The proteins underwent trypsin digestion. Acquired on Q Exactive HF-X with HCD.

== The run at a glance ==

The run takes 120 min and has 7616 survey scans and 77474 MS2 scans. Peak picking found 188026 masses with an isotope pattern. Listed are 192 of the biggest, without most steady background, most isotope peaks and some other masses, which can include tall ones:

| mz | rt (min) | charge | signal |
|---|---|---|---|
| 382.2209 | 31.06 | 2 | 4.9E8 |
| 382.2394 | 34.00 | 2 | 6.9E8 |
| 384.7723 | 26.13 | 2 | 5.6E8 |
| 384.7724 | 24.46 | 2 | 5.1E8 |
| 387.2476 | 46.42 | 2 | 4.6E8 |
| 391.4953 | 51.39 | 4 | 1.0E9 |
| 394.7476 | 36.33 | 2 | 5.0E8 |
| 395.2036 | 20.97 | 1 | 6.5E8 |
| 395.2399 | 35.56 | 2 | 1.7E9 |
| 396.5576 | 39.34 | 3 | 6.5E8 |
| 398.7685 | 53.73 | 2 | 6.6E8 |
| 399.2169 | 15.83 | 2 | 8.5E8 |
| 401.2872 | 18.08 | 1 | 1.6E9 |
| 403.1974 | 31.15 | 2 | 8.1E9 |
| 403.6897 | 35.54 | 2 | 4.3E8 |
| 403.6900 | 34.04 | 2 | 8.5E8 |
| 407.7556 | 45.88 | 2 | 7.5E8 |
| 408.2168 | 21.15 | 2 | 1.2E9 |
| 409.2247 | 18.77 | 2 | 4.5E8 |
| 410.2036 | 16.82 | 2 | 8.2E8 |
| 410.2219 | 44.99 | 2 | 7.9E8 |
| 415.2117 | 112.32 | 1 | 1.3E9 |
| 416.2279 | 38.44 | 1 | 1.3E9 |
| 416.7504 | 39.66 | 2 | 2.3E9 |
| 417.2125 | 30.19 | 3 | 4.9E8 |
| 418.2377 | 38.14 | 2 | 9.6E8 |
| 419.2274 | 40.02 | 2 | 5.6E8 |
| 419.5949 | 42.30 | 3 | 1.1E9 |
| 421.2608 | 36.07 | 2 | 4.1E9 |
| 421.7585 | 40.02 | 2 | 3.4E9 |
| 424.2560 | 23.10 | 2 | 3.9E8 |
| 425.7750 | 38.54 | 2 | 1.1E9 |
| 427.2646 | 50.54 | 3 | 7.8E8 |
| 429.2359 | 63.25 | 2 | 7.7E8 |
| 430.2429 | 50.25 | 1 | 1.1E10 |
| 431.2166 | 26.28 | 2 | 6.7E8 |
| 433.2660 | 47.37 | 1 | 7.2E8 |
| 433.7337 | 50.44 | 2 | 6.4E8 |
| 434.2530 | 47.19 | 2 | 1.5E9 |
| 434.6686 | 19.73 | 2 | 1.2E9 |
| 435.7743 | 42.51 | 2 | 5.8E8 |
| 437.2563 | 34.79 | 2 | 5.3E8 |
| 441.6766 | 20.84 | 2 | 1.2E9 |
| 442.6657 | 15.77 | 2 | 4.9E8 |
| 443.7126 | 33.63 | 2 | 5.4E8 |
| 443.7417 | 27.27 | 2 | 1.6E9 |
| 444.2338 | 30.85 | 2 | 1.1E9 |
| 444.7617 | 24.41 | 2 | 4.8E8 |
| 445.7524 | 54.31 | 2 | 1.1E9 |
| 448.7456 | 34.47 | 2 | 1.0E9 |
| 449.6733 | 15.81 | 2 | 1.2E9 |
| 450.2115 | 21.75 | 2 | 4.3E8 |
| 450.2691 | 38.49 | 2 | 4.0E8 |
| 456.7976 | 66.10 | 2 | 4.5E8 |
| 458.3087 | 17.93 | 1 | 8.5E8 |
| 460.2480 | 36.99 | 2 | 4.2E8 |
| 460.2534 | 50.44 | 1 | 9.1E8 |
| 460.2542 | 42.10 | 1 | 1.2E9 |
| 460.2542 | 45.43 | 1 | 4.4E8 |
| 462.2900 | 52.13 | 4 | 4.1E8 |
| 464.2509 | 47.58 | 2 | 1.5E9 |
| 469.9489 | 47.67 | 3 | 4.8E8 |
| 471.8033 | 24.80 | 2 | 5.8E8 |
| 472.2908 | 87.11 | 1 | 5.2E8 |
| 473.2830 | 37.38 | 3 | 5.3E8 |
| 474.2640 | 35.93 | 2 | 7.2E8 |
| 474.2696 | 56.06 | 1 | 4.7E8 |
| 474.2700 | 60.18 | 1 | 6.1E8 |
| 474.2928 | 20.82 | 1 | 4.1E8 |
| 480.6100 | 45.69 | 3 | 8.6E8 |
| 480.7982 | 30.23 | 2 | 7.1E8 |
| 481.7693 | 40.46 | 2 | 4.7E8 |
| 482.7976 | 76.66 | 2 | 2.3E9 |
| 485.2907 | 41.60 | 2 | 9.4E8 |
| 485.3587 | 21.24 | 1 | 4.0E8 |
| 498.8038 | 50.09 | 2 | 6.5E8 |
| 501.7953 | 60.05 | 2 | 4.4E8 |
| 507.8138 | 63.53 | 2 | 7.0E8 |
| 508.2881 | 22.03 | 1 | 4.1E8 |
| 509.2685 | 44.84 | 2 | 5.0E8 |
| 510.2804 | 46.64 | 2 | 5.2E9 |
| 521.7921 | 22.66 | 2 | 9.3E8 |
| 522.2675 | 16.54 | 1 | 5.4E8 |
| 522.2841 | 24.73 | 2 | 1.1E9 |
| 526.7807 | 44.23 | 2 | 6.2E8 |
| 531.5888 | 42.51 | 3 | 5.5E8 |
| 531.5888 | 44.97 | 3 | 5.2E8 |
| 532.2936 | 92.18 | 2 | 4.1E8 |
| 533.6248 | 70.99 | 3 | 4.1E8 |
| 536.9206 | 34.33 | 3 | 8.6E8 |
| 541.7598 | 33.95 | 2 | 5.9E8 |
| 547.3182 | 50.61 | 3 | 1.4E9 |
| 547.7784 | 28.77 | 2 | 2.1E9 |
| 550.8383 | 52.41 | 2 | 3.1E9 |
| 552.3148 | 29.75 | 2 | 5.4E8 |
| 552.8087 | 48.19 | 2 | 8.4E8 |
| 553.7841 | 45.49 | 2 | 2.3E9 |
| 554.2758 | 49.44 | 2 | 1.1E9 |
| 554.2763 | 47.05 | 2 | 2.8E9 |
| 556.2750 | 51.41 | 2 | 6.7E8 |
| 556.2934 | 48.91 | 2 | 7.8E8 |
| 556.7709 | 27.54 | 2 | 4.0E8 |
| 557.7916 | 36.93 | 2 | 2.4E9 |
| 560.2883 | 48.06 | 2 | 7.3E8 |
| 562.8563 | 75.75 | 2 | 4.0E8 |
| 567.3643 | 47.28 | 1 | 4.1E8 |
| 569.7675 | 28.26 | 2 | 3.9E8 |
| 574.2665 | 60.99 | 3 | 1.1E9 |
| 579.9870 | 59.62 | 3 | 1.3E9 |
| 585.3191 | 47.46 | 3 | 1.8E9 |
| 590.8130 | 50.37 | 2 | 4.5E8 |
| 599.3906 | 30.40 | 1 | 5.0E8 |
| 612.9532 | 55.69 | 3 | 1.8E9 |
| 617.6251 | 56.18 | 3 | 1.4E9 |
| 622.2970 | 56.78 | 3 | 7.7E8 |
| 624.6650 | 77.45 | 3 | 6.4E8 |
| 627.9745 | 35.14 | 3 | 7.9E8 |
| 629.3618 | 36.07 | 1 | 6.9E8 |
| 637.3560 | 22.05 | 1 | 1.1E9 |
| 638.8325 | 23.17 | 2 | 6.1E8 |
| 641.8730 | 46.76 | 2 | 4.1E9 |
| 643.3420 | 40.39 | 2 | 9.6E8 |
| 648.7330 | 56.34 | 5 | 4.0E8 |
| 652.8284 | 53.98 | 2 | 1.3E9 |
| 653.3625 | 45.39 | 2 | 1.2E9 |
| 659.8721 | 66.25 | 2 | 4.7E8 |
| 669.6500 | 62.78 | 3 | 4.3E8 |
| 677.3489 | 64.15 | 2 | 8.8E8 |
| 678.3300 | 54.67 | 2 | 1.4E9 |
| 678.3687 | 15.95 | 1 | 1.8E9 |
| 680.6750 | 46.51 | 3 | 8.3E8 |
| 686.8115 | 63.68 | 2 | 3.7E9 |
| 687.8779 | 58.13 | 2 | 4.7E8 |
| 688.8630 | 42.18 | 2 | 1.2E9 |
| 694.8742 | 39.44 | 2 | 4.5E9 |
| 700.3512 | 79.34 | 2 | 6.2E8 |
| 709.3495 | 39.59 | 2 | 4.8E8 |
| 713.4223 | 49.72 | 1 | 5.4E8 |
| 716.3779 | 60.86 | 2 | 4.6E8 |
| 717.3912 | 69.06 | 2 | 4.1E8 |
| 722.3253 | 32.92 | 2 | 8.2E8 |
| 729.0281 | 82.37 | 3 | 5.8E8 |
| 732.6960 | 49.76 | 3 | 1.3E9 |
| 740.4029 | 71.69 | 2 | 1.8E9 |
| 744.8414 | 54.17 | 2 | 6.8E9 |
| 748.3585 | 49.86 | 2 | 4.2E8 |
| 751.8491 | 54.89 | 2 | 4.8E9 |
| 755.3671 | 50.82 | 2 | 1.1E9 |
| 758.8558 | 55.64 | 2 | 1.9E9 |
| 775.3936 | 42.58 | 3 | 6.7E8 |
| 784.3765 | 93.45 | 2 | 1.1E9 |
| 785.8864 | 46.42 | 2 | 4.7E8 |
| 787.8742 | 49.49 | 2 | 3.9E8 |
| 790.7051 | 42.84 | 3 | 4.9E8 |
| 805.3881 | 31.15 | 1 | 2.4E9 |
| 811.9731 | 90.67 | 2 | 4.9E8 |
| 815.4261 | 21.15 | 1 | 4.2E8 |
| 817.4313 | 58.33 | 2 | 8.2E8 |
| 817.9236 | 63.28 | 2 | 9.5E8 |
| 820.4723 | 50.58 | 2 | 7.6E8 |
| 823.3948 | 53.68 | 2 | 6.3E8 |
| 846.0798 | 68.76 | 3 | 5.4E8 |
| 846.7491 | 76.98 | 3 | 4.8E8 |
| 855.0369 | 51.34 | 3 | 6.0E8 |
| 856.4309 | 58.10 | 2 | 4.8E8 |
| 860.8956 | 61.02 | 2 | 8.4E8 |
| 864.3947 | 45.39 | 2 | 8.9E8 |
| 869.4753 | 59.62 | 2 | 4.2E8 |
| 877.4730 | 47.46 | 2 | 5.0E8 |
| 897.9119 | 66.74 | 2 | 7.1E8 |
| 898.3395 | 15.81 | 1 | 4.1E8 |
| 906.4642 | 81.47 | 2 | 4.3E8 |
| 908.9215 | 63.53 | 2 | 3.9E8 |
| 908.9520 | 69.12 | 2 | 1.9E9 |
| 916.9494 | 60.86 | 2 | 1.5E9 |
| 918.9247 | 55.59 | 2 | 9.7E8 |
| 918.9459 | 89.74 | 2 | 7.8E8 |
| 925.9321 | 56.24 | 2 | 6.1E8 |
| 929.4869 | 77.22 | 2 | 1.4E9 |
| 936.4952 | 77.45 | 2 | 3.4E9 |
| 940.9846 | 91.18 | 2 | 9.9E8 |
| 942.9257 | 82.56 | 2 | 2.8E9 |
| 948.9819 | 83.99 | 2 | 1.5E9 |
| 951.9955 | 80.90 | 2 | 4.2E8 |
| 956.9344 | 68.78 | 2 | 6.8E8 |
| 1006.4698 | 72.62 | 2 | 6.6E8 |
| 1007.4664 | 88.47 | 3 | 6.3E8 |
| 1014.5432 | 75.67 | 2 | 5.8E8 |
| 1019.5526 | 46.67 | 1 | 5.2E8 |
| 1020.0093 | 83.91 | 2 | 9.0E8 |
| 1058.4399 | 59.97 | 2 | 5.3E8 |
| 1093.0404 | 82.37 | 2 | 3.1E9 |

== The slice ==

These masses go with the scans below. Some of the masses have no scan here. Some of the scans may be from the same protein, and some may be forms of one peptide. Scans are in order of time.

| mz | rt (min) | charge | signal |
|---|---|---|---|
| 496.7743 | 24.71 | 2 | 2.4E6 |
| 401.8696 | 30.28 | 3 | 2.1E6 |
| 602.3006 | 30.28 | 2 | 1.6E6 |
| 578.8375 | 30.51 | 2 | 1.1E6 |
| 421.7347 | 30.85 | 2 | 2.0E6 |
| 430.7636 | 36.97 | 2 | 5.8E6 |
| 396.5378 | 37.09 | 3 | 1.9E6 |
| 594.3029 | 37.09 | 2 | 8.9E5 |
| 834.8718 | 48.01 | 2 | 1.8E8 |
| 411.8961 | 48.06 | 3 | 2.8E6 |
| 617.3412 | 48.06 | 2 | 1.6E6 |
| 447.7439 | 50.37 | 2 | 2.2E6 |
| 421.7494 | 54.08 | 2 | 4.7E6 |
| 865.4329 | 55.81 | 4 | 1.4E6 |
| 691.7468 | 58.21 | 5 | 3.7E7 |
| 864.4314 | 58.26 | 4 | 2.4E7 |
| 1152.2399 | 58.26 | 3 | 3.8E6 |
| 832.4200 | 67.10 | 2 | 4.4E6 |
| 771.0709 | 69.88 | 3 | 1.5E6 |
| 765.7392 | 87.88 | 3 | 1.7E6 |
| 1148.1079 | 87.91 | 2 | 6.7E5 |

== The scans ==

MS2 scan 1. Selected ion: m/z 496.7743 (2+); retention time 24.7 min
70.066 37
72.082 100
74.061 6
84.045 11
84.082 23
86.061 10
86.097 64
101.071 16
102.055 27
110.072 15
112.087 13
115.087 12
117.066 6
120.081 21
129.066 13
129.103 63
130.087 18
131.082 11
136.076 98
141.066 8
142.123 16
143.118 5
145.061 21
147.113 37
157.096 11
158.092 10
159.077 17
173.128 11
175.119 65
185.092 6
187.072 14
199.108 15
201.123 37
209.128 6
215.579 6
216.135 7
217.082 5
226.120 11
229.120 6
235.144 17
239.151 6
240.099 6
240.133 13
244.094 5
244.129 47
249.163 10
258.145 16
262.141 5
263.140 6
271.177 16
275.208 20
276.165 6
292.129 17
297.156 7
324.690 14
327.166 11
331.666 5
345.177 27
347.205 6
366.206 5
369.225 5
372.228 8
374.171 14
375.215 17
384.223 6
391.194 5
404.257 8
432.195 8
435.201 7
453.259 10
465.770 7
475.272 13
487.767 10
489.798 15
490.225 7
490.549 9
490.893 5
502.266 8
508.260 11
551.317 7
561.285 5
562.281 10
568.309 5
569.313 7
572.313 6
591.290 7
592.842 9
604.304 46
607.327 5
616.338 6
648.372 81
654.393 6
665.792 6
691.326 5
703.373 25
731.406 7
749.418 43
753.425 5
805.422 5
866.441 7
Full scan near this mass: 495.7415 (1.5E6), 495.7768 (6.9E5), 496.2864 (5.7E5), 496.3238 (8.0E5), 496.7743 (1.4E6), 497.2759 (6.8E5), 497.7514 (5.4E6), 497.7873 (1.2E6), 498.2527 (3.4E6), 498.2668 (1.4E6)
Candidate peptides: {"SGVTPFEKK": "99%"}
Peak identities: {"immonium P": 70.066, "immonium V": 72.082, "immonium T": 74.061, "immonium E-H2O": 84.045, "immonium K-NH3": 84.082, "immonium E": 102.055, "a2": 117.066, "immonium F": 120.081, "y1-H2O": 129.103, "y1-NH3": 130.087, "b2": 145.061, "y1": 147.113, "a3": 216.135, "b3-H2O": 226.120, "int. GVT-H2O": 240.133, "b3": 244.129, "int. GVT": 258.145, "y2": 275.208, "y4(2+)": 276.165, "y5(2+)": 324.690, "b4-H2O": 327.166, "b4": 345.177, "y6-H2O(2+)": 366.206, "int. PFE": 374.171, "y6(2+)": 375.215, "y8(2+)": 453.259, "precursor-H2O(2+)": 487.767, "int. PFEK": 502.266, "y4": 551.317, "y5": 648.372, "y6-H2O": 731.406, "y6": 749.418}
Probable second peptide in the scan: GAYVEQATR (2+, m/z 497.75): b2 129.066, y1 175.119, b3 292.129, y3 347.205, y5 604.304, y6 703.373, y7 866.441

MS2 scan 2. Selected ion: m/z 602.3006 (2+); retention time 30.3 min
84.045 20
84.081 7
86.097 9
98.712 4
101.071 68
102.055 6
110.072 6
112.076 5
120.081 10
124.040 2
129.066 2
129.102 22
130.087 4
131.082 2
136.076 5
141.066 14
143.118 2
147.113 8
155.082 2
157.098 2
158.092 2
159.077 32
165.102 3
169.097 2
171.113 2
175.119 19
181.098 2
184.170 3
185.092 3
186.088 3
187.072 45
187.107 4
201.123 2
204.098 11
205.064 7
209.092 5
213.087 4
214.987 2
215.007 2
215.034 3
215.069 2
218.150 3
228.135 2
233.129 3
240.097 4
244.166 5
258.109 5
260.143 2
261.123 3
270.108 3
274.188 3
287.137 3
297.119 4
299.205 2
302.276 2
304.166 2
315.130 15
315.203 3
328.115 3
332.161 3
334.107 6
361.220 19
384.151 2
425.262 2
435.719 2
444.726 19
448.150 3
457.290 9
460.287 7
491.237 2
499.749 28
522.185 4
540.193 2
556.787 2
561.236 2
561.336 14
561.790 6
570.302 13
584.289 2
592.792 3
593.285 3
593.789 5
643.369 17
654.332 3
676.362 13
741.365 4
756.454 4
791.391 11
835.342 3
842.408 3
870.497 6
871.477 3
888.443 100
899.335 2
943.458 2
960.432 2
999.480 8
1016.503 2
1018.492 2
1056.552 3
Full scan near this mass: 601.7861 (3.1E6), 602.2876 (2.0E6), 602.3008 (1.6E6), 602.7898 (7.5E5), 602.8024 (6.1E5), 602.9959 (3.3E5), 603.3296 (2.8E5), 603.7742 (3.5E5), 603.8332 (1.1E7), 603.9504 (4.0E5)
Candidate peptides: {"M(+15.99)GENIWGRPK": "90%"}
Peak identities: {"immonium E-H2O": 84.045, "immonium K-NH3": 84.081, "immonium L/I": 86.097, "immonium E": 102.055, "y1-H2O": 129.102, "y1-NH3": 130.087, "b2-CH4SO": 141.066, "y1": 147.113, "b2": 205.064, "y2": 244.166, "b3-CH4SO": 270.108, "b3": 334.107, "b4-CH4SO": 384.151, "b4": 448.150, "y4": 457.290, "b5": 561.236, "precursor-CH4SO(2+)": 570.302, "precursor-NH3(2+)": 593.789, "y5": 643.369, "y6": 756.454, "y7": 870.497, "b8": 960.432, "y9": 1056.552}

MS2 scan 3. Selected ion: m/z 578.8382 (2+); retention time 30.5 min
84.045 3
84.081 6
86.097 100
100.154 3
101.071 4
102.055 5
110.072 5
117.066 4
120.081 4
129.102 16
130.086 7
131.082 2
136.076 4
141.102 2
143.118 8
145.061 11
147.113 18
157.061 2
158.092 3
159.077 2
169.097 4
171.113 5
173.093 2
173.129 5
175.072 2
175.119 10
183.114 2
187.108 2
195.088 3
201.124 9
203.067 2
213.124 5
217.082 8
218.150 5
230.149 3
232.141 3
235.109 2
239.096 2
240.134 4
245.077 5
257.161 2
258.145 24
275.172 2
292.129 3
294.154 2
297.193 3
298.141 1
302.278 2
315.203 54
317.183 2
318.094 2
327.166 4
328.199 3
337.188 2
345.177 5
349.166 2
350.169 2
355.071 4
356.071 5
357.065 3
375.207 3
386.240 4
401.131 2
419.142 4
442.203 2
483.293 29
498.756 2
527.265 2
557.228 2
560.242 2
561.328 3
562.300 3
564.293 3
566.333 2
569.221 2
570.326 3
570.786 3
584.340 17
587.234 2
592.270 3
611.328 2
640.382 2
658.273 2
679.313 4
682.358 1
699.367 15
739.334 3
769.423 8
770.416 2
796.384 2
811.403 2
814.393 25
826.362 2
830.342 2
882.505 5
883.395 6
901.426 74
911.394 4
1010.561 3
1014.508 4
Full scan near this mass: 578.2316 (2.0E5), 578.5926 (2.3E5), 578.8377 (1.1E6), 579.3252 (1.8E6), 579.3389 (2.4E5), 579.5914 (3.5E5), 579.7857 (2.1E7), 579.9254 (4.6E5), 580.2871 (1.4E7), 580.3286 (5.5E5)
Candidate peptides: {"SLNNNLILQK": "90%"}
Peak identities: {"immonium Q-NH3": 84.045, "immonium K-NH3": 84.081, "immonium L/I": 86.097, "immonium Q": 101.071, "y1-H2O": 129.102, "y1-NH3": 130.086, "y1": 147.113, "a2": 173.129, "b2-H2O": 183.114, "b2": 201.124, "y2-H2O": 257.161, "y2-NH3": 258.145, "y2": 275.172, "b3-NH3": 298.141, "precursor-NH3(2+)": 570.326, "b7": 769.423, "b8": 882.505, "b9": 1010.561}
Probable second peptide in the scan: SGLSDDTPAPAK (2+, m/z 579.79): b2 145.061, y2 218.150, y3 315.203, b4 345.177, y4 386.240, y5 483.293, y6 584.340, y7 699.367, y8 814.393, y9 901.426, y10 1014.508

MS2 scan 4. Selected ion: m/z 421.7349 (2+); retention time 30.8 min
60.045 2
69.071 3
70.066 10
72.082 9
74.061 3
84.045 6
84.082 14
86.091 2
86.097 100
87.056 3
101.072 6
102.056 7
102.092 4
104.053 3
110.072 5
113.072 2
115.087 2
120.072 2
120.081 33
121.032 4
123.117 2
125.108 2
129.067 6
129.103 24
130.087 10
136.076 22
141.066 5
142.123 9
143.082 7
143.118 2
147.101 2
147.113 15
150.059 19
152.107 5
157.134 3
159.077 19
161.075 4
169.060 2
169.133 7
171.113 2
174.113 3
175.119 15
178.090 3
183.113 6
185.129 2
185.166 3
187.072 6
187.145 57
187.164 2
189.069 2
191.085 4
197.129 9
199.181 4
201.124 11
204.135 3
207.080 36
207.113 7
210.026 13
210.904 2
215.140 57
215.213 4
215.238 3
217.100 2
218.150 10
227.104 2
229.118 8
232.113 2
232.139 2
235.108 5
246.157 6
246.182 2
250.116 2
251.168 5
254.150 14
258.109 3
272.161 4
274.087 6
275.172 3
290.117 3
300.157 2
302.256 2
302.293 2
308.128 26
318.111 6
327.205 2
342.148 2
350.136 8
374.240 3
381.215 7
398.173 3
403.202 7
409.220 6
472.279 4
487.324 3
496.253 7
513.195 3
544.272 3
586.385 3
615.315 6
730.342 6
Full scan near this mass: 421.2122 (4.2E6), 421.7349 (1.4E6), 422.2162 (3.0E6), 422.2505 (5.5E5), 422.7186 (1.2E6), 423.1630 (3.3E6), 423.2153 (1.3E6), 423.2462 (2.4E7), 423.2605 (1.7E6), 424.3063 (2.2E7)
Candidate peptides: unknown

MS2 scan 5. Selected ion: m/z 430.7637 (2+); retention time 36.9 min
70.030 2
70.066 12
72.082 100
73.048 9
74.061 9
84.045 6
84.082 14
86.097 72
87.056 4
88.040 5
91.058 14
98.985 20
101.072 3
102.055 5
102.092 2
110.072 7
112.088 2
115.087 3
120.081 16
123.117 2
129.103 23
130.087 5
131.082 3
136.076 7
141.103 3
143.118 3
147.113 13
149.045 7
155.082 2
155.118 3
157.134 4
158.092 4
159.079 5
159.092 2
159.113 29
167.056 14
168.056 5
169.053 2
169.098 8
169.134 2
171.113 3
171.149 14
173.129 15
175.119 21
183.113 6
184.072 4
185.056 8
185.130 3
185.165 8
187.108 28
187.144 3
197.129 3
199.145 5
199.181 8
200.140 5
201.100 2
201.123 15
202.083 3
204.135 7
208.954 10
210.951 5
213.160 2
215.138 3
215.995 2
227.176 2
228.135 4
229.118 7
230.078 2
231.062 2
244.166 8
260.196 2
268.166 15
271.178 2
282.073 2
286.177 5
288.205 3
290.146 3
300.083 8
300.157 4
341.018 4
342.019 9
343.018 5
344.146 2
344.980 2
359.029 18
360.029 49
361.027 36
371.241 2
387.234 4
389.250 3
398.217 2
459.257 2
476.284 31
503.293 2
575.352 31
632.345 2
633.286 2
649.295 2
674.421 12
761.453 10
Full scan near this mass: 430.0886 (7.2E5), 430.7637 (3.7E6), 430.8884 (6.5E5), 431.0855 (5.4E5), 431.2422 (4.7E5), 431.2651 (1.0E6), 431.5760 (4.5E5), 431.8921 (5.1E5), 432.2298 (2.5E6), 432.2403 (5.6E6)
Candidate peptides: {"VSVVSTIR": "99%"}
Peak identities: {"immonium V": 72.082, "immonium T": 74.061, "immonium L/I": 86.097, "immonium R-NH3": 112.088, "y1-NH3": 158.092, "a2": 159.113, "b2-H2O": 169.098, "int. VV-CO": 171.149, "y1": 175.119, "b2": 187.108, "int. TI-CO": 187.144, "int. TI-H2O": 197.129, "int. VV": 199.145, "int. TI": 215.138, "b3-H2O": 268.166, "y2-NH3": 271.178, "b3": 286.177, "y2": 288.205, "y3-H2O": 371.241, "y3": 389.250, "y4-NH3": 459.257, "y4": 476.284, "y5": 575.352, "y6": 674.421, "y7": 761.453}

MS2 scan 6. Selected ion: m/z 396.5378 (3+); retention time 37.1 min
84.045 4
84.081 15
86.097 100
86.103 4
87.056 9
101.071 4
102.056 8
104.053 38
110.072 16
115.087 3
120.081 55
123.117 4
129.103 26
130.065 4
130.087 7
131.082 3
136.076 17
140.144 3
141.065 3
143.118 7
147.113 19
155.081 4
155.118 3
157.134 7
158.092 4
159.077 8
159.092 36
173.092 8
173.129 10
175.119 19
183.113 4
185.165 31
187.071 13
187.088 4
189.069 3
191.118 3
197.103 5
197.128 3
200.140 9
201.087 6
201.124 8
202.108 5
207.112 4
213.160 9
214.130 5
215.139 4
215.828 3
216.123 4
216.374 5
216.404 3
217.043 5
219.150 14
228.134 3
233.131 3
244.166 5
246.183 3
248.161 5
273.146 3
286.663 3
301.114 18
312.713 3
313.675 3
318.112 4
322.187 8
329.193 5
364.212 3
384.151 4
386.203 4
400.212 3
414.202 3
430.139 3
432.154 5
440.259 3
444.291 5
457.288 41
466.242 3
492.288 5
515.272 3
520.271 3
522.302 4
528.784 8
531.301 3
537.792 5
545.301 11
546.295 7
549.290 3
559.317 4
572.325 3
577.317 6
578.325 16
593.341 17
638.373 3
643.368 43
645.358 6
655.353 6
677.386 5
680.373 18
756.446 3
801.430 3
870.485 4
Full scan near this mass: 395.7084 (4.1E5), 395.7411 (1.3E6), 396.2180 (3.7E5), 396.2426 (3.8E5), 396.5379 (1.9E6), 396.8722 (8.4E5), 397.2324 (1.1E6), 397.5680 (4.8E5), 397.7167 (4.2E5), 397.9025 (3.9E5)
Relative to scan 2, the neutral mass is about 16.00 Da lighter. Recurring here: that scan's y1, y2, y4, y5, y6 and y7. Moved by the same mass: scan 2's b2 to 189.069, b3 to 318.112, b4 to 432.154.
Candidate peptides: {"MGENIWGRPK": "99%"}
Peak identities: {"immonium E-H2O": 84.045, "immonium K-NH3": 84.081, "immonium L/I": 86.097, "immonium N": 87.056, "immonium E": 102.056, "immonium M": 104.053, "y1-H2O": 129.103, "y1-NH3": 130.087, "y1": 147.113, "immonium W": 159.092, "b2": 189.069, "y2": 244.166, "int. GEN": 301.114, "y5-NH3(2+)": 313.675, "b3": 318.112, "y5(2+)": 322.187, "int. WGR": 400.212, "b4": 432.154, "y4-NH3": 440.259, "y4": 457.288, "y9-NH3(2+)": 520.271, "y9(2+)": 528.784, "y5": 643.368, "y6": 756.446, "y7": 870.485}

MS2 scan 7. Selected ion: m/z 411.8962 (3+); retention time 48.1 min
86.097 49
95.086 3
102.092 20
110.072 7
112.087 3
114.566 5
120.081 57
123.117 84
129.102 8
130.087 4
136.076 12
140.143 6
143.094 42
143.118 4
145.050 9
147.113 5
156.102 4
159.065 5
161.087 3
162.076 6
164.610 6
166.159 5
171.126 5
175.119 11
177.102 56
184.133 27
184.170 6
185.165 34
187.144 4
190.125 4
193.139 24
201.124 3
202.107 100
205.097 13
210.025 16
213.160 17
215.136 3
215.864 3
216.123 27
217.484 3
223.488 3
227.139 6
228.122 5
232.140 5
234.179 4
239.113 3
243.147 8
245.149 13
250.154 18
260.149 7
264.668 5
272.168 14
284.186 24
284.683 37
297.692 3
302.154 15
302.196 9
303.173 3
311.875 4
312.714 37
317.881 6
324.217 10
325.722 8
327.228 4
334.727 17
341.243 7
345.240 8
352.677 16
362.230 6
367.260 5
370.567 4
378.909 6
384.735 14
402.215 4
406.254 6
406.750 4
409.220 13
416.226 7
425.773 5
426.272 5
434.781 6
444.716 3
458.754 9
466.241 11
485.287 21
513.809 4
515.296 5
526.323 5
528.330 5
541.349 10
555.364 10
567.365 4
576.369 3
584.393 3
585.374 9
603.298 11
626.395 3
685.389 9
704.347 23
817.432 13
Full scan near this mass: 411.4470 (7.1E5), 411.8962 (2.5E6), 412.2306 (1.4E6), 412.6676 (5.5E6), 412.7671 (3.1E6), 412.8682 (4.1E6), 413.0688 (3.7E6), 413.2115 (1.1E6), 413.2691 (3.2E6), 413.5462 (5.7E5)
Candidate peptides: {"GFLVITHYQR": "99%"}
Peak identities: {"immonium L/I": 86.097, "immonium H": 110.072, "immonium R-NH3": 112.087, "immonium F": 120.081, "immonium Y": 136.076, "y1": 175.119, "a2": 177.102, "b2": 205.097, "y4(2+)": 302.154, "y5(2+)": 352.677, "y6(2+)": 409.220, "y7(2+)": 458.754, "y3": 466.241, "y8(2+)": 515.296, "y4": 603.298, "y5": 704.347, "y6": 817.432}

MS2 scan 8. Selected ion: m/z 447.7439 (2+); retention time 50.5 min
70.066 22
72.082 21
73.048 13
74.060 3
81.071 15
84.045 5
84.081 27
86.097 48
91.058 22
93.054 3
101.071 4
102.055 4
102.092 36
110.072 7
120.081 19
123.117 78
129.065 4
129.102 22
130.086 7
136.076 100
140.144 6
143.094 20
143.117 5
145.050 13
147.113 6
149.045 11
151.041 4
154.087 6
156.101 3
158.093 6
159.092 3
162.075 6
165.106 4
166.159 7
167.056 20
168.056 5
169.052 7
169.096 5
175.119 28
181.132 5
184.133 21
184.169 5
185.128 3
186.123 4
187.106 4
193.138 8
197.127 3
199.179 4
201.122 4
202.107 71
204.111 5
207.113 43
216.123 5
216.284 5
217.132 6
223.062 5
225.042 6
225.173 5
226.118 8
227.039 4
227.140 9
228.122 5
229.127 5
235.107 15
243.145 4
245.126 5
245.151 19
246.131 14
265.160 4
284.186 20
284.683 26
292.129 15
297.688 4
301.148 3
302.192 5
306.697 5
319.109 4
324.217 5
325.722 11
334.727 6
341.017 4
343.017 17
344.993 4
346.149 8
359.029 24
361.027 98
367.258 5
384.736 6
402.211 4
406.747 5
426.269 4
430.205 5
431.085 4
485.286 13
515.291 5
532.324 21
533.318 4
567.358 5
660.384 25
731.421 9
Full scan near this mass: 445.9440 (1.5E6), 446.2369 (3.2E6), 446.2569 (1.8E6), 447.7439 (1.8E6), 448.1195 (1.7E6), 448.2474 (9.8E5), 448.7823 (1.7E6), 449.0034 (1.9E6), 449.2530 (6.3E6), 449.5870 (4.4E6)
Candidate peptides: {"YAGAPFLR": "60%"}
Peak identities: {"immonium P": 70.066, "immonium L/I": 86.097, "immonium F": 120.081, "immonium Y": 136.076, "y1-NH3": 158.093, "y1": 175.119, "a2": 207.113, "int. GAP": 226.118, "b2": 235.107, "b3": 292.129, "y4": 532.324, "y6": 660.384, "y7": 731.421}

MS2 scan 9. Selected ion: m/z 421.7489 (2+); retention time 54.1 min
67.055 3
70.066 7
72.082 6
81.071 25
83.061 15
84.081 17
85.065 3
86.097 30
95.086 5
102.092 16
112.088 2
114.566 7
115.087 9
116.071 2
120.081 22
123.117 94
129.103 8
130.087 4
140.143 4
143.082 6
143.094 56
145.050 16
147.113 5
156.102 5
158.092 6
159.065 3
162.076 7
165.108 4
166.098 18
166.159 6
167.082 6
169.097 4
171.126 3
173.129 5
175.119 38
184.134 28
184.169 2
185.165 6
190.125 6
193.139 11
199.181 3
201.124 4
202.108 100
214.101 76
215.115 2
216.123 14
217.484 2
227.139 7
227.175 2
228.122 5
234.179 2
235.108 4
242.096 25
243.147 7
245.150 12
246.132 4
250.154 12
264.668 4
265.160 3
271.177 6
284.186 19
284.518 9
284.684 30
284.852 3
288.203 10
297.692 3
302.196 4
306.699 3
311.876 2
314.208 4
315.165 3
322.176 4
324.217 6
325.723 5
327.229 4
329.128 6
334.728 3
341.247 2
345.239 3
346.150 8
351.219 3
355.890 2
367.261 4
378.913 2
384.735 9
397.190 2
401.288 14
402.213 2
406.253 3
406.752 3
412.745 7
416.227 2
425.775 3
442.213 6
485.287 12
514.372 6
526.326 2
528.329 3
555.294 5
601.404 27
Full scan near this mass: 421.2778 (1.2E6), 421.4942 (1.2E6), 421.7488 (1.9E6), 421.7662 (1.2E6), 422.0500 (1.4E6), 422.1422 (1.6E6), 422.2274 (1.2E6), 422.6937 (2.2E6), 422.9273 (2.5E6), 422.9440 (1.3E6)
Candidate peptides: {"AC(+57.02)PILLR": "20%", "AC(+57.02)PIILR": "20%"}
I/L variants: identical fragment masses.
Source protein: Flavoprotein Monooxygenase (Esi_0008_0229, D7G765), if the peptide is right
Peak identities under the best match: {"immonium P": 70.066, "immonium L/I": 86.097, "immonium R-NH3": 112.088, "y1-NH3": 158.092, "y1": 175.119, "y2-NH3": 271.177, "y2": 288.203, "b3": 329.128, "y3": 401.288, "precursor-H2O(2+)": 412.745, "b4": 442.213, "y4": 514.372, "b5": 555.294}

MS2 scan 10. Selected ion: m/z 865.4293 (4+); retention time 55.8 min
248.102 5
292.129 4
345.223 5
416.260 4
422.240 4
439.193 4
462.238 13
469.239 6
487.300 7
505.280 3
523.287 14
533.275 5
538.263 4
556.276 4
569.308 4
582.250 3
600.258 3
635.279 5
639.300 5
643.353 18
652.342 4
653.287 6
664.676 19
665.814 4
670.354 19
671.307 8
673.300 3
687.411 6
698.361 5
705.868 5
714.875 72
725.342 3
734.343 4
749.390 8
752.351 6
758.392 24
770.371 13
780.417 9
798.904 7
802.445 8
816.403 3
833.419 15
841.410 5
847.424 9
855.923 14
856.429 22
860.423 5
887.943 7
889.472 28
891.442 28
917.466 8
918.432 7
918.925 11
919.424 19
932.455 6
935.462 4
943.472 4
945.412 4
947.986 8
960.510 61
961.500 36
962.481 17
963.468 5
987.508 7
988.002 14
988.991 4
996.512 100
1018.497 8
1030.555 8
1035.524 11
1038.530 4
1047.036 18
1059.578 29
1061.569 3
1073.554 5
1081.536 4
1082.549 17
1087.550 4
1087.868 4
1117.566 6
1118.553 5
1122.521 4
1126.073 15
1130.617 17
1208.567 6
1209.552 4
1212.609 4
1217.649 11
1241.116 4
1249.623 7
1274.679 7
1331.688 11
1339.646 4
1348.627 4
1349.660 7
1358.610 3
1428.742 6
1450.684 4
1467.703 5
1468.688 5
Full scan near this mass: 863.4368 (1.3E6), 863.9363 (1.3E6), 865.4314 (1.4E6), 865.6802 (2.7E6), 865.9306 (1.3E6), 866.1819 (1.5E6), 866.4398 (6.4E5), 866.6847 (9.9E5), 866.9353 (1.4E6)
Candidate peptides: {"TPPAGVFYQGW(+3.99)SATPIANGSLGHDIHHPRGDAK": "90%"}
Peak identities: {"int. GW(+3.99)": 248.102, "int. YQ": 292.129, "int. PPAGV": 422.240, "b6-H2O": 505.280, "b6": 523.287, "int. VFYQ": 538.263, "int. PPAGVF": 569.308, "y6": 643.353, "b7-H2O": 652.342, "y19(3+)": 664.676, "b7": 670.354, "y20(3+)": 698.361, "y7": 780.417, "y15(2+)": 798.904, "b8": 833.419, "y16(2+)": 855.923, "y16(2+)+i": 856.429, "y17(2+)": 891.442, "y8": 917.466, "b9-H2O": 943.472, "y18(2+)": 947.986, "y19-H2O(2+)": 987.508, "y19-NH3(2+)": 988.002, "y19(2+)": 996.512, "b10": 1018.497, "y9": 1030.555, "y20-NH3(2+)": 1038.530, "y20(2+)": 1047.036, "y21-H2O(2+)": 1073.554, "y21(2+)": 1082.549, "y31(3+)": 1087.550, "y22-NH3(2+)": 1117.566, "y22(2+)": 1126.073, "b11": 1208.567, "y23-NH3(2+)": 1212.609, "y24-NH3(2+)": 1241.116, "y24(2+)": 1249.623, "y12": 1339.646, "b13-H2O": 1348.627, "b14": 1467.703}

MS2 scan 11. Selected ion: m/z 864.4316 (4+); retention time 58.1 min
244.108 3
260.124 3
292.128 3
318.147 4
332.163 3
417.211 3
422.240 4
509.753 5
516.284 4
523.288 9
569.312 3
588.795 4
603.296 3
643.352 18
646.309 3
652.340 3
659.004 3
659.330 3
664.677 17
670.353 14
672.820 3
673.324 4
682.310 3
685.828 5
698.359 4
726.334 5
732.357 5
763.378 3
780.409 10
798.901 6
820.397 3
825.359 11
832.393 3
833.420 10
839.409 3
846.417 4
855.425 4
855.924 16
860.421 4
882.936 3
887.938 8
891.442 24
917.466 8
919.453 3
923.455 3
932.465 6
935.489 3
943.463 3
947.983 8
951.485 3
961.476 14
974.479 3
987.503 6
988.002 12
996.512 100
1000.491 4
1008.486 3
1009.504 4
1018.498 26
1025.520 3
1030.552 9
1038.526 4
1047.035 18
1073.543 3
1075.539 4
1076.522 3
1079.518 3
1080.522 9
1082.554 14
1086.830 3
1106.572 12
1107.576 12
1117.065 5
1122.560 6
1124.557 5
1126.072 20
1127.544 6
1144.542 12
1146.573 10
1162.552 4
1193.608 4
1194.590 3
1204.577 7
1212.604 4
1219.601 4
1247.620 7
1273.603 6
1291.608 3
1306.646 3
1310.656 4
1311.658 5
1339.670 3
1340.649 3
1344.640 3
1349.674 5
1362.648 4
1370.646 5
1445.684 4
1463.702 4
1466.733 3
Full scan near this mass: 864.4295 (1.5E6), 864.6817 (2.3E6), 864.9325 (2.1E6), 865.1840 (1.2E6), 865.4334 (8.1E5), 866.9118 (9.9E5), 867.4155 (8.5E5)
Compared with scan 10, this peptide measures about 3.99 Da lighter. Recurring here: scan 10's y17(2+), y18(2+), y19(2+), y19(3+), y20(2+), y20(3+), y21(2+) and y22(2+). Moved by the same mass, divided by the ion's charge: scan 10's b11 to 1204.577, b14 to 1463.702, y24(2+) to 1247.620.
Candidate peptides: {"TPPAGVFYQGWSATPIANGSLGHDIHHPRGDAK": "85%", "PTPAGVFYQGWSATPIANGSLGHDIHHPRGDAK": "15%"}
These differ by one swap of neighbours.
Peak identities under the best match: {"int. GW": 244.108, "int. SAT": 260.124, "int. YQ": 292.128, "int. PPAGV": 422.240, "b6": 523.288, "int. PPAGVF": 569.312, "y6": 643.352, "b7-H2O": 652.340, "y19(3+)": 664.677, "b7": 670.353, "y20(3+)": 698.359, "y7-NH3": 763.378, "y7": 780.409, "y15(2+)": 798.901, "b8": 833.420, "y16(2+)": 855.924, "y17-NH3(2+)": 882.936, "y17(2+)": 891.442, "y8": 917.466, "b9-H2O": 943.463, "y18(2+)": 947.983, "b9": 961.476, "y19-H2O(2+)": 987.503, "y19-NH3(2+)": 988.002, "y19(2+)": 996.512, "b10-H2O": 1000.491, "b10": 1018.498, "y9": 1030.552, "y20-NH3(2+)": 1038.526, "y20(2+)": 1047.035, "y21-H2O(2+)": 1073.543, "y21(2+)": 1082.554, "y22-H2O(2+)": 1117.065, "y22(2+)": 1126.072, "b23-H2O(2+)": 1146.573, "b11": 1204.577, "y24(2+)": 1247.620, "b12-H2O": 1273.603, "b12": 1291.608, "y25(2+)": 1311.658, "y12": 1339.670, "b13-H2O": 1344.640, "b13": 1362.648, "b14-H2O": 1445.684, "b14": 1463.702}

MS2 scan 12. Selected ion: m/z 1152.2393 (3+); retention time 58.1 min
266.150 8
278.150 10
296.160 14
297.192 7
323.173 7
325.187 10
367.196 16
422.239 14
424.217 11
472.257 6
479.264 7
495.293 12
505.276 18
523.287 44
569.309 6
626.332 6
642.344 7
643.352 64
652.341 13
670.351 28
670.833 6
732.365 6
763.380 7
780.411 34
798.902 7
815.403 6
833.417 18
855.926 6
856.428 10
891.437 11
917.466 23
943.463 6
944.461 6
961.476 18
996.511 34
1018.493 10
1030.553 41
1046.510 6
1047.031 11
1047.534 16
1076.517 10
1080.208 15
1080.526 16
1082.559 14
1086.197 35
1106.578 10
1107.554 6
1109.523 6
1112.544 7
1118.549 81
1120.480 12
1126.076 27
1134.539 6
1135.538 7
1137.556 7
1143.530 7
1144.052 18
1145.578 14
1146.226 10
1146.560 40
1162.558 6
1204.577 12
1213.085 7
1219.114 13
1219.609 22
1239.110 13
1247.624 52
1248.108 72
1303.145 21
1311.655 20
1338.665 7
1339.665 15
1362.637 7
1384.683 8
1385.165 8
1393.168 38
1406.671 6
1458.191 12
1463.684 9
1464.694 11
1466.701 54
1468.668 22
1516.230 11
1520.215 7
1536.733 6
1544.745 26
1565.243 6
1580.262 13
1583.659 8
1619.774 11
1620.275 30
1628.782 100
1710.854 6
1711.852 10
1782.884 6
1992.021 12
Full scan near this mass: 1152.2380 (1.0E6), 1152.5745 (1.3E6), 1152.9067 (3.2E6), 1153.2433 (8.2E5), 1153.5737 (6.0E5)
The same neutral mass as scan 11, in a different charge state and at about the same time. Recurring here: that scan's y16(2+), y17(2+), y19(2+), y20(2+), y21(2+), y22(2+), y24(2+) and y25(2+).
Candidate peptides: {"TPPAGVFYQGWSATPIANGSLGHDIHHPRGDAK": "99%"}
Peak identities: {"int. PPA": 266.150, "b3-H2O": 278.150, "b3": 296.160, "int. PPAG": 323.173, "int. PAGV": 325.187, "b4": 367.196, "int. PPAGV": 422.239, "b5": 424.217, "int. PAGVF": 472.257, "a6": 495.293, "b6-H2O": 505.276, "b6": 523.287, "int. PPAGVF": 569.309, "y6-NH3": 626.332, "y6": 643.352, "b7-H2O": 652.341, "b7": 670.351, "y7-NH3": 763.380, "y7": 780.411, "y15(2+)": 798.902, "b8-H2O": 815.403, "b8": 833.417, "y16(2+)": 855.926, "y16(2+)+i": 856.428, "y17(2+)": 891.437, "y8": 917.466, "b9-H2O": 943.463, "b9-NH3": 944.461, "b9": 961.476, "y19(2+)": 996.511, "b10": 1018.493, "y9": 1030.553, "y20(2+)": 1047.031, "y20(2+)+i": 1047.534, "y21(2+)": 1082.559, "y31(3+)": 1086.197, "y32(3+)": 1118.549, "y22(2+)": 1126.076, "y10": 1145.578, "precursor-H2O(3+)": 1146.226, "precursor-NH3(3+)": 1146.560, "b11": 1204.577, "b24(2+)": 1213.085, "y23(2+)": 1219.114, "y23(2+)+i": 1219.609, "y24-NH3(2+)": 1239.110, "y24(2+)": 1247.624, "y25-NH3(2+)": 1303.145, "y25(2+)": 1311.655, "y12": 1339.665, "b13": 1362.637, "y26-NH3(2+)": 1384.683, "y26(2+)": 1393.168, "b27(2+)": 1406.671, "y27-NH3(2+)": 1458.191, "b14": 1463.684, "b14+i": 1464.694, "y27(2+)": 1466.701, "y28(2+)": 1516.230, "y29(2+)": 1544.745, "y30(2+)": 1580.262, "y31-H2O(2+)": 1619.774, "y31-NH3(2+)": 1620.275, "y31(2+)": 1628.782, "y16": 1710.854, "y16+i": 1711.852, "y19": 1992.021}

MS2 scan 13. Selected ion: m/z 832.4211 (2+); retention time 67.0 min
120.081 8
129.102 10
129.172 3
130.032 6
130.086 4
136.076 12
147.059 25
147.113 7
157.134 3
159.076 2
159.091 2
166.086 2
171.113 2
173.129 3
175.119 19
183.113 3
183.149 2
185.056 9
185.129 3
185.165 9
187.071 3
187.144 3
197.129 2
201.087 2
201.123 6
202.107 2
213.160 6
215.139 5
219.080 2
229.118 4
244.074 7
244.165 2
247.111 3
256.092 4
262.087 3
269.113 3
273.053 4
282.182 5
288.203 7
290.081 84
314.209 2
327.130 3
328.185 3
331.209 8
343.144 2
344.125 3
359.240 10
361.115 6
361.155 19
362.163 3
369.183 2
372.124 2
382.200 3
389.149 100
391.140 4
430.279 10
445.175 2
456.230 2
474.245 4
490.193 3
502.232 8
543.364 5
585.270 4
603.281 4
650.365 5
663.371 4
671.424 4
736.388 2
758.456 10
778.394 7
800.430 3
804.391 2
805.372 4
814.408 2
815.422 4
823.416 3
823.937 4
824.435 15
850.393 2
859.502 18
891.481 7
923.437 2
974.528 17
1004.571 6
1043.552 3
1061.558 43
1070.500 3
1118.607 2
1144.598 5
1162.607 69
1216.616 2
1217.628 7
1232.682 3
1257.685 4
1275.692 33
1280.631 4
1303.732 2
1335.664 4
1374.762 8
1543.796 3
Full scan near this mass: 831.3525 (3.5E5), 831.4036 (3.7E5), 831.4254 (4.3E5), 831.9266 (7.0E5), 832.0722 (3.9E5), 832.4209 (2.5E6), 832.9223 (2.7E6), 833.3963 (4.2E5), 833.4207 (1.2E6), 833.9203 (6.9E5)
Candidate peptides: {"C(+71.04)DVLTSDTSQLAALR": "70%"}
Peak identities: {"a1": 147.059, "int. LA-CO": 157.134, "y1": 175.119, "int. LA": 185.129, "int. VL-CO": 185.165, "int. LT-CO": 187.144, "int. LT-H2O": 197.129, "int. VL": 213.160, "int. LT": 215.139, "a2": 262.087, "y2": 288.203, "b2": 290.081, "int. VLT": 314.209, "int. DVL": 328.185, "y3": 359.240, "a3": 361.155, "b3": 389.149, "y4": 430.279, "b4": 502.232, "y5": 543.364, "b5-H2O": 585.270, "b5": 603.281, "y6": 671.424, "y14-H2O(2+)": 736.388, "y7": 758.456, "precursor-H2O(2+)": 823.416, "y8": 859.502, "y9": 974.528, "y10-H2O": 1043.552, "y10": 1061.558, "y11-H2O": 1144.598, "y11": 1162.607, "y12-H2O": 1257.685, "y12": 1275.692, "y13": 1374.762}

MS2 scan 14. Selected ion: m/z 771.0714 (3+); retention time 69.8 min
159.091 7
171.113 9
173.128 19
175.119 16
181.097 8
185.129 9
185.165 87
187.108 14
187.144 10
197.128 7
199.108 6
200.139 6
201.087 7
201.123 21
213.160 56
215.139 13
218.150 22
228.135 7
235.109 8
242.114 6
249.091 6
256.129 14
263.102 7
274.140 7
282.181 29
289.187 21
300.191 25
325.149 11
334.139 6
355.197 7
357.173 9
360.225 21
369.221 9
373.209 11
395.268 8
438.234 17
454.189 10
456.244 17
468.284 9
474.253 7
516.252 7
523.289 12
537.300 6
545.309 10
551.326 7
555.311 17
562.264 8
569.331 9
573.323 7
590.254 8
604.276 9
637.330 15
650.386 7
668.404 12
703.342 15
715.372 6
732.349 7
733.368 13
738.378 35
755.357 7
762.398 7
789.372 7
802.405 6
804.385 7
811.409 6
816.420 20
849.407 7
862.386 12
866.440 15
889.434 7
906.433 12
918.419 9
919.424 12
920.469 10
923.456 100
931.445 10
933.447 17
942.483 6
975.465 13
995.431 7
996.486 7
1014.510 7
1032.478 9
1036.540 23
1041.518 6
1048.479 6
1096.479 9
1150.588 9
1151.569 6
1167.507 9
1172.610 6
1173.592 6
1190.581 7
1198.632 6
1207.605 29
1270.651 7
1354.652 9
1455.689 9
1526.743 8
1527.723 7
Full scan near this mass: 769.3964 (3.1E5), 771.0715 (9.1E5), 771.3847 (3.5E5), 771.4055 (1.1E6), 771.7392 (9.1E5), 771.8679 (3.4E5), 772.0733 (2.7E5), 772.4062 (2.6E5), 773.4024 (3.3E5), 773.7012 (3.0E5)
Candidate peptides: {"IVSISSVVATM(+15.99)GNLGQTNYAAAK": "99%"}
Peak identities: {"int. VA": 171.113, "a2": 185.165, "int. VS": 187.108, "y2-H2O": 200.139, "y2-NH3": 201.123, "b2": 213.160, "y2": 218.150, "int. NL": 228.135, "int. YA": 235.109, "int. TM(+15.99)": 249.091, "int. SSV-H2O": 256.129, "int. SSV": 274.140, "b3-H2O": 282.181, "y3": 289.187, "b3": 300.191, "y4": 360.225, "int. SSVV": 373.209, "b4-H2O": 395.268, "y5": 523.289, "b6-H2O": 569.331, "y6": 637.330, "b7-H2O": 668.404, "y7": 738.378, "y15-NH3(2+)": 755.357, "y8-NH3": 849.407, "y8": 866.440, "y9-NH3": 906.433, "y9": 923.456, "y10": 1036.540, "y21-NH3(2+)": 1041.518, "y11": 1150.588, "y12-NH3": 1190.581, "y12": 1207.605, "y13": 1354.652, "y14": 1455.689}

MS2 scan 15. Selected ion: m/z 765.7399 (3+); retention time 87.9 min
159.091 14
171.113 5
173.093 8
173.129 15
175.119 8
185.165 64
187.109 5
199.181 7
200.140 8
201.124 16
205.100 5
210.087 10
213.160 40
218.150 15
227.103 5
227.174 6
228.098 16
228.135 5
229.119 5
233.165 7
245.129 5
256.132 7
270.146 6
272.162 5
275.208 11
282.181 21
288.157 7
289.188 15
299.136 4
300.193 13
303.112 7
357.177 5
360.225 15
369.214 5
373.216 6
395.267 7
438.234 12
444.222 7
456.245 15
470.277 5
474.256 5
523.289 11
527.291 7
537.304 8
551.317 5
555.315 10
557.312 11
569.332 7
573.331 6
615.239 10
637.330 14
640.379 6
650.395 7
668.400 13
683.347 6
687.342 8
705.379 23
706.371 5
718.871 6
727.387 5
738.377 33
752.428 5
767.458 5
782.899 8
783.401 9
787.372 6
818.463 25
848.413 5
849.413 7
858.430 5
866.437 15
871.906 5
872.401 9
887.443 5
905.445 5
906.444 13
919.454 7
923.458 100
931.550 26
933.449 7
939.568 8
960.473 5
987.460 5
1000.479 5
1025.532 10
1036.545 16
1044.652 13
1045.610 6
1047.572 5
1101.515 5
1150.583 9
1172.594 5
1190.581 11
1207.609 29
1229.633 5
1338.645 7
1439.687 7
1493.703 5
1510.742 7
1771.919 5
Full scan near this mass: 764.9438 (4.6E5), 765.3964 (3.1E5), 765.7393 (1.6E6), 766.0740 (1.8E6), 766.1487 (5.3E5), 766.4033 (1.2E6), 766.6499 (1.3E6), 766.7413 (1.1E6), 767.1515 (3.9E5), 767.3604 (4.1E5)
Compared with scan 14, the neutral mass is about 15.99 Da lighter. Recurring here: scan 14's y5, y6, y7, y8, y9, y10, y11 and y12. Shifted by that mass: scan 14's y13 to 1338.645, y14 to 1439.687.
Candidate peptides: {"IVSISSVVATMGNLGQTNYAAAK": "99%"}
Peak identities: {"int. VA": 171.113, "int. AT": 173.093, "a2": 185.165, "int. VS": 187.109, "y2-H2O": 200.140, "y2-NH3": 201.124, "b2": 213.160, "y2": 218.150, "int. NL": 228.135, "int. SIS-H2O": 270.146, "y3-NH3": 272.162, "b3-H2O": 282.181, "int. SIS": 288.157, "y3": 289.188, "b3": 300.193, "int. MGN": 303.112, "y4": 360.225, "b4-H2O": 395.267, "y5": 523.289, "b6-H2O": 569.332, "y6": 637.330, "b7-H2O": 668.400, "y7": 738.377, "b8-H2O": 767.458, "y8-NH3": 849.413, "y8": 866.437, "y9-H2O": 905.445, "y9-NH3": 906.444, "y9": 923.458, "y19-NH3(2+)": 933.449, "y10": 1036.545, "y11": 1150.583, "y12-NH3": 1190.581, "y12": 1207.609, "y13": 1338.645, "y14": 1439.687, "y15-NH3": 1493.703, "y15": 1510.742}

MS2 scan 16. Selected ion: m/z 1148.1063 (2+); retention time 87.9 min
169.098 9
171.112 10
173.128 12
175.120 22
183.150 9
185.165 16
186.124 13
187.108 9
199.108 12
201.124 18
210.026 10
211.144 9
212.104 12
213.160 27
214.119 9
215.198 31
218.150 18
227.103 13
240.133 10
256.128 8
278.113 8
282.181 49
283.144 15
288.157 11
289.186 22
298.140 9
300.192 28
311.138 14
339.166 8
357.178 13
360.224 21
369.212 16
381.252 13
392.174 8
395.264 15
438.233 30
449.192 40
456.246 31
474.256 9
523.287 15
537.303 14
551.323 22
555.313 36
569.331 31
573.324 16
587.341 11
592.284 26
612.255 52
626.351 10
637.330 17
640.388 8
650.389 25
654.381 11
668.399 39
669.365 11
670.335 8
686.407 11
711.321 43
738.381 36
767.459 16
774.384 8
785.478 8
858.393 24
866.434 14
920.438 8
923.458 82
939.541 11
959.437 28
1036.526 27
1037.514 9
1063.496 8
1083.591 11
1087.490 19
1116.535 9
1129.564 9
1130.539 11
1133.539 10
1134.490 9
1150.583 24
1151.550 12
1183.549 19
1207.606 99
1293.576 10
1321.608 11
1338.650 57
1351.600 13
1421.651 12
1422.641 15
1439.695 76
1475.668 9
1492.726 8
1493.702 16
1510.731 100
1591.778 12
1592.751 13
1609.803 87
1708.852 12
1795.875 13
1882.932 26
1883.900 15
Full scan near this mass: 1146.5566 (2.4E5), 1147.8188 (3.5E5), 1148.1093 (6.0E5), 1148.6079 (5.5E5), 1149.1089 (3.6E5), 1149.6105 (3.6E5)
The same neutral mass as scan 15, at another charge and at about the same time. Recurring here: scan 15's y7, y8, y9, y11, y12, y13, y14 and y15.
Candidate peptides: {"IVSISSVVATMGNLGQTNYAAAK": "99%"}
Peak identities: {"int. VS-H2O": 169.098, "int. VA": 171.112, "a2": 185.165, "int. VS": 187.108, "y2-NH3": 201.124, "b2": 213.160, "int. AAA": 214.119, "y2": 218.150, "int. NY": 278.113, "b3-H2O": 282.181, "int. SIS": 288.157, "y3": 289.186, "b3": 300.192, "y4": 360.224, "b4-H2O": 395.264, "y5": 523.287, "b6-H2O": 569.331, "b6": 587.341, "y6": 637.330, "b7-H2O": 668.399, "b7": 686.407, "y7": 738.381, "b8-H2O": 767.459, "b8": 785.478, "y8": 866.434, "y9": 923.458, "b10-H2O": 939.541, "y11": 1150.583, "y12": 1207.606, "y13-NH3": 1321.608, "y13": 1338.650, "y14": 1439.695, "y15-H2O": 1492.726, "y15-NH3": 1493.702, "y15": 1510.731, "y16-H2O": 1591.778, "y16": 1609.803, "y17": 1708.852, "y19": 1882.932}

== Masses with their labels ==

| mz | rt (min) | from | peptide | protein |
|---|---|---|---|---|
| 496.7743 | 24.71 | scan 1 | SGVTPFEKK | - |
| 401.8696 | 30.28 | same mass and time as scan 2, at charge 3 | M(+15.99)GENIWGRPK | - |
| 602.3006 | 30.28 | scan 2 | M(+15.99)GENIWGRPK | - |
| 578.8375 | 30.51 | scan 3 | SLNNNLILQK | - |
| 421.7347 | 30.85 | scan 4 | unknown | - |
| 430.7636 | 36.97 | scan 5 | VSVVSTIR | - |
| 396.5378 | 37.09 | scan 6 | MGENIWGRPK | - |
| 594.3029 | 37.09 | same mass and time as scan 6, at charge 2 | MGENIWGRPK | - |
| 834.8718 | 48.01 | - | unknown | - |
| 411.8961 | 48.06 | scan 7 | GFLVITHYQR | - |
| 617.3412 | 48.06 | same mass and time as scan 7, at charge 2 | GFLVITHYQR | - |
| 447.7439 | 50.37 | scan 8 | YAGAPFLR (uncertain) | - |
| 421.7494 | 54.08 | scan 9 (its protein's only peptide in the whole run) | AC(+57.02)PILLR (only a guess) | Flavoprotein Monooxygenase (D7G765), if the peptide is right (rests on one peptide) |
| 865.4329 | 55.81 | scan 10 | TPPAGVFYQGW(+3.99)SATPIANGSLGHDIHHPRGDAK | - |
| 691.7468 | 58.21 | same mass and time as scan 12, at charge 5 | TPPAGVFYQGWSATPIANGSLGHDIHHPRGDAK | - |
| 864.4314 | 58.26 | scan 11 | TPPAGVFYQGWSATPIANGSLGHDIHHPRGDAK | - |
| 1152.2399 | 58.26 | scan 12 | TPPAGVFYQGWSATPIANGSLGHDIHHPRGDAK | - |
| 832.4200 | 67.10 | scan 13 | C(+71.04)DVLTSDTSQLAALR (uncertain) | - |
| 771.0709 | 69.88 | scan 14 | IVSISSVVATM(+15.99)GNLGQTNYAAAK | - |
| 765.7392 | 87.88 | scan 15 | IVSISSVVATMGNLGQTNYAAAK | - |
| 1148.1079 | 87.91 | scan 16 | IVSISSVVATMGNLGQTNYAAAK | - |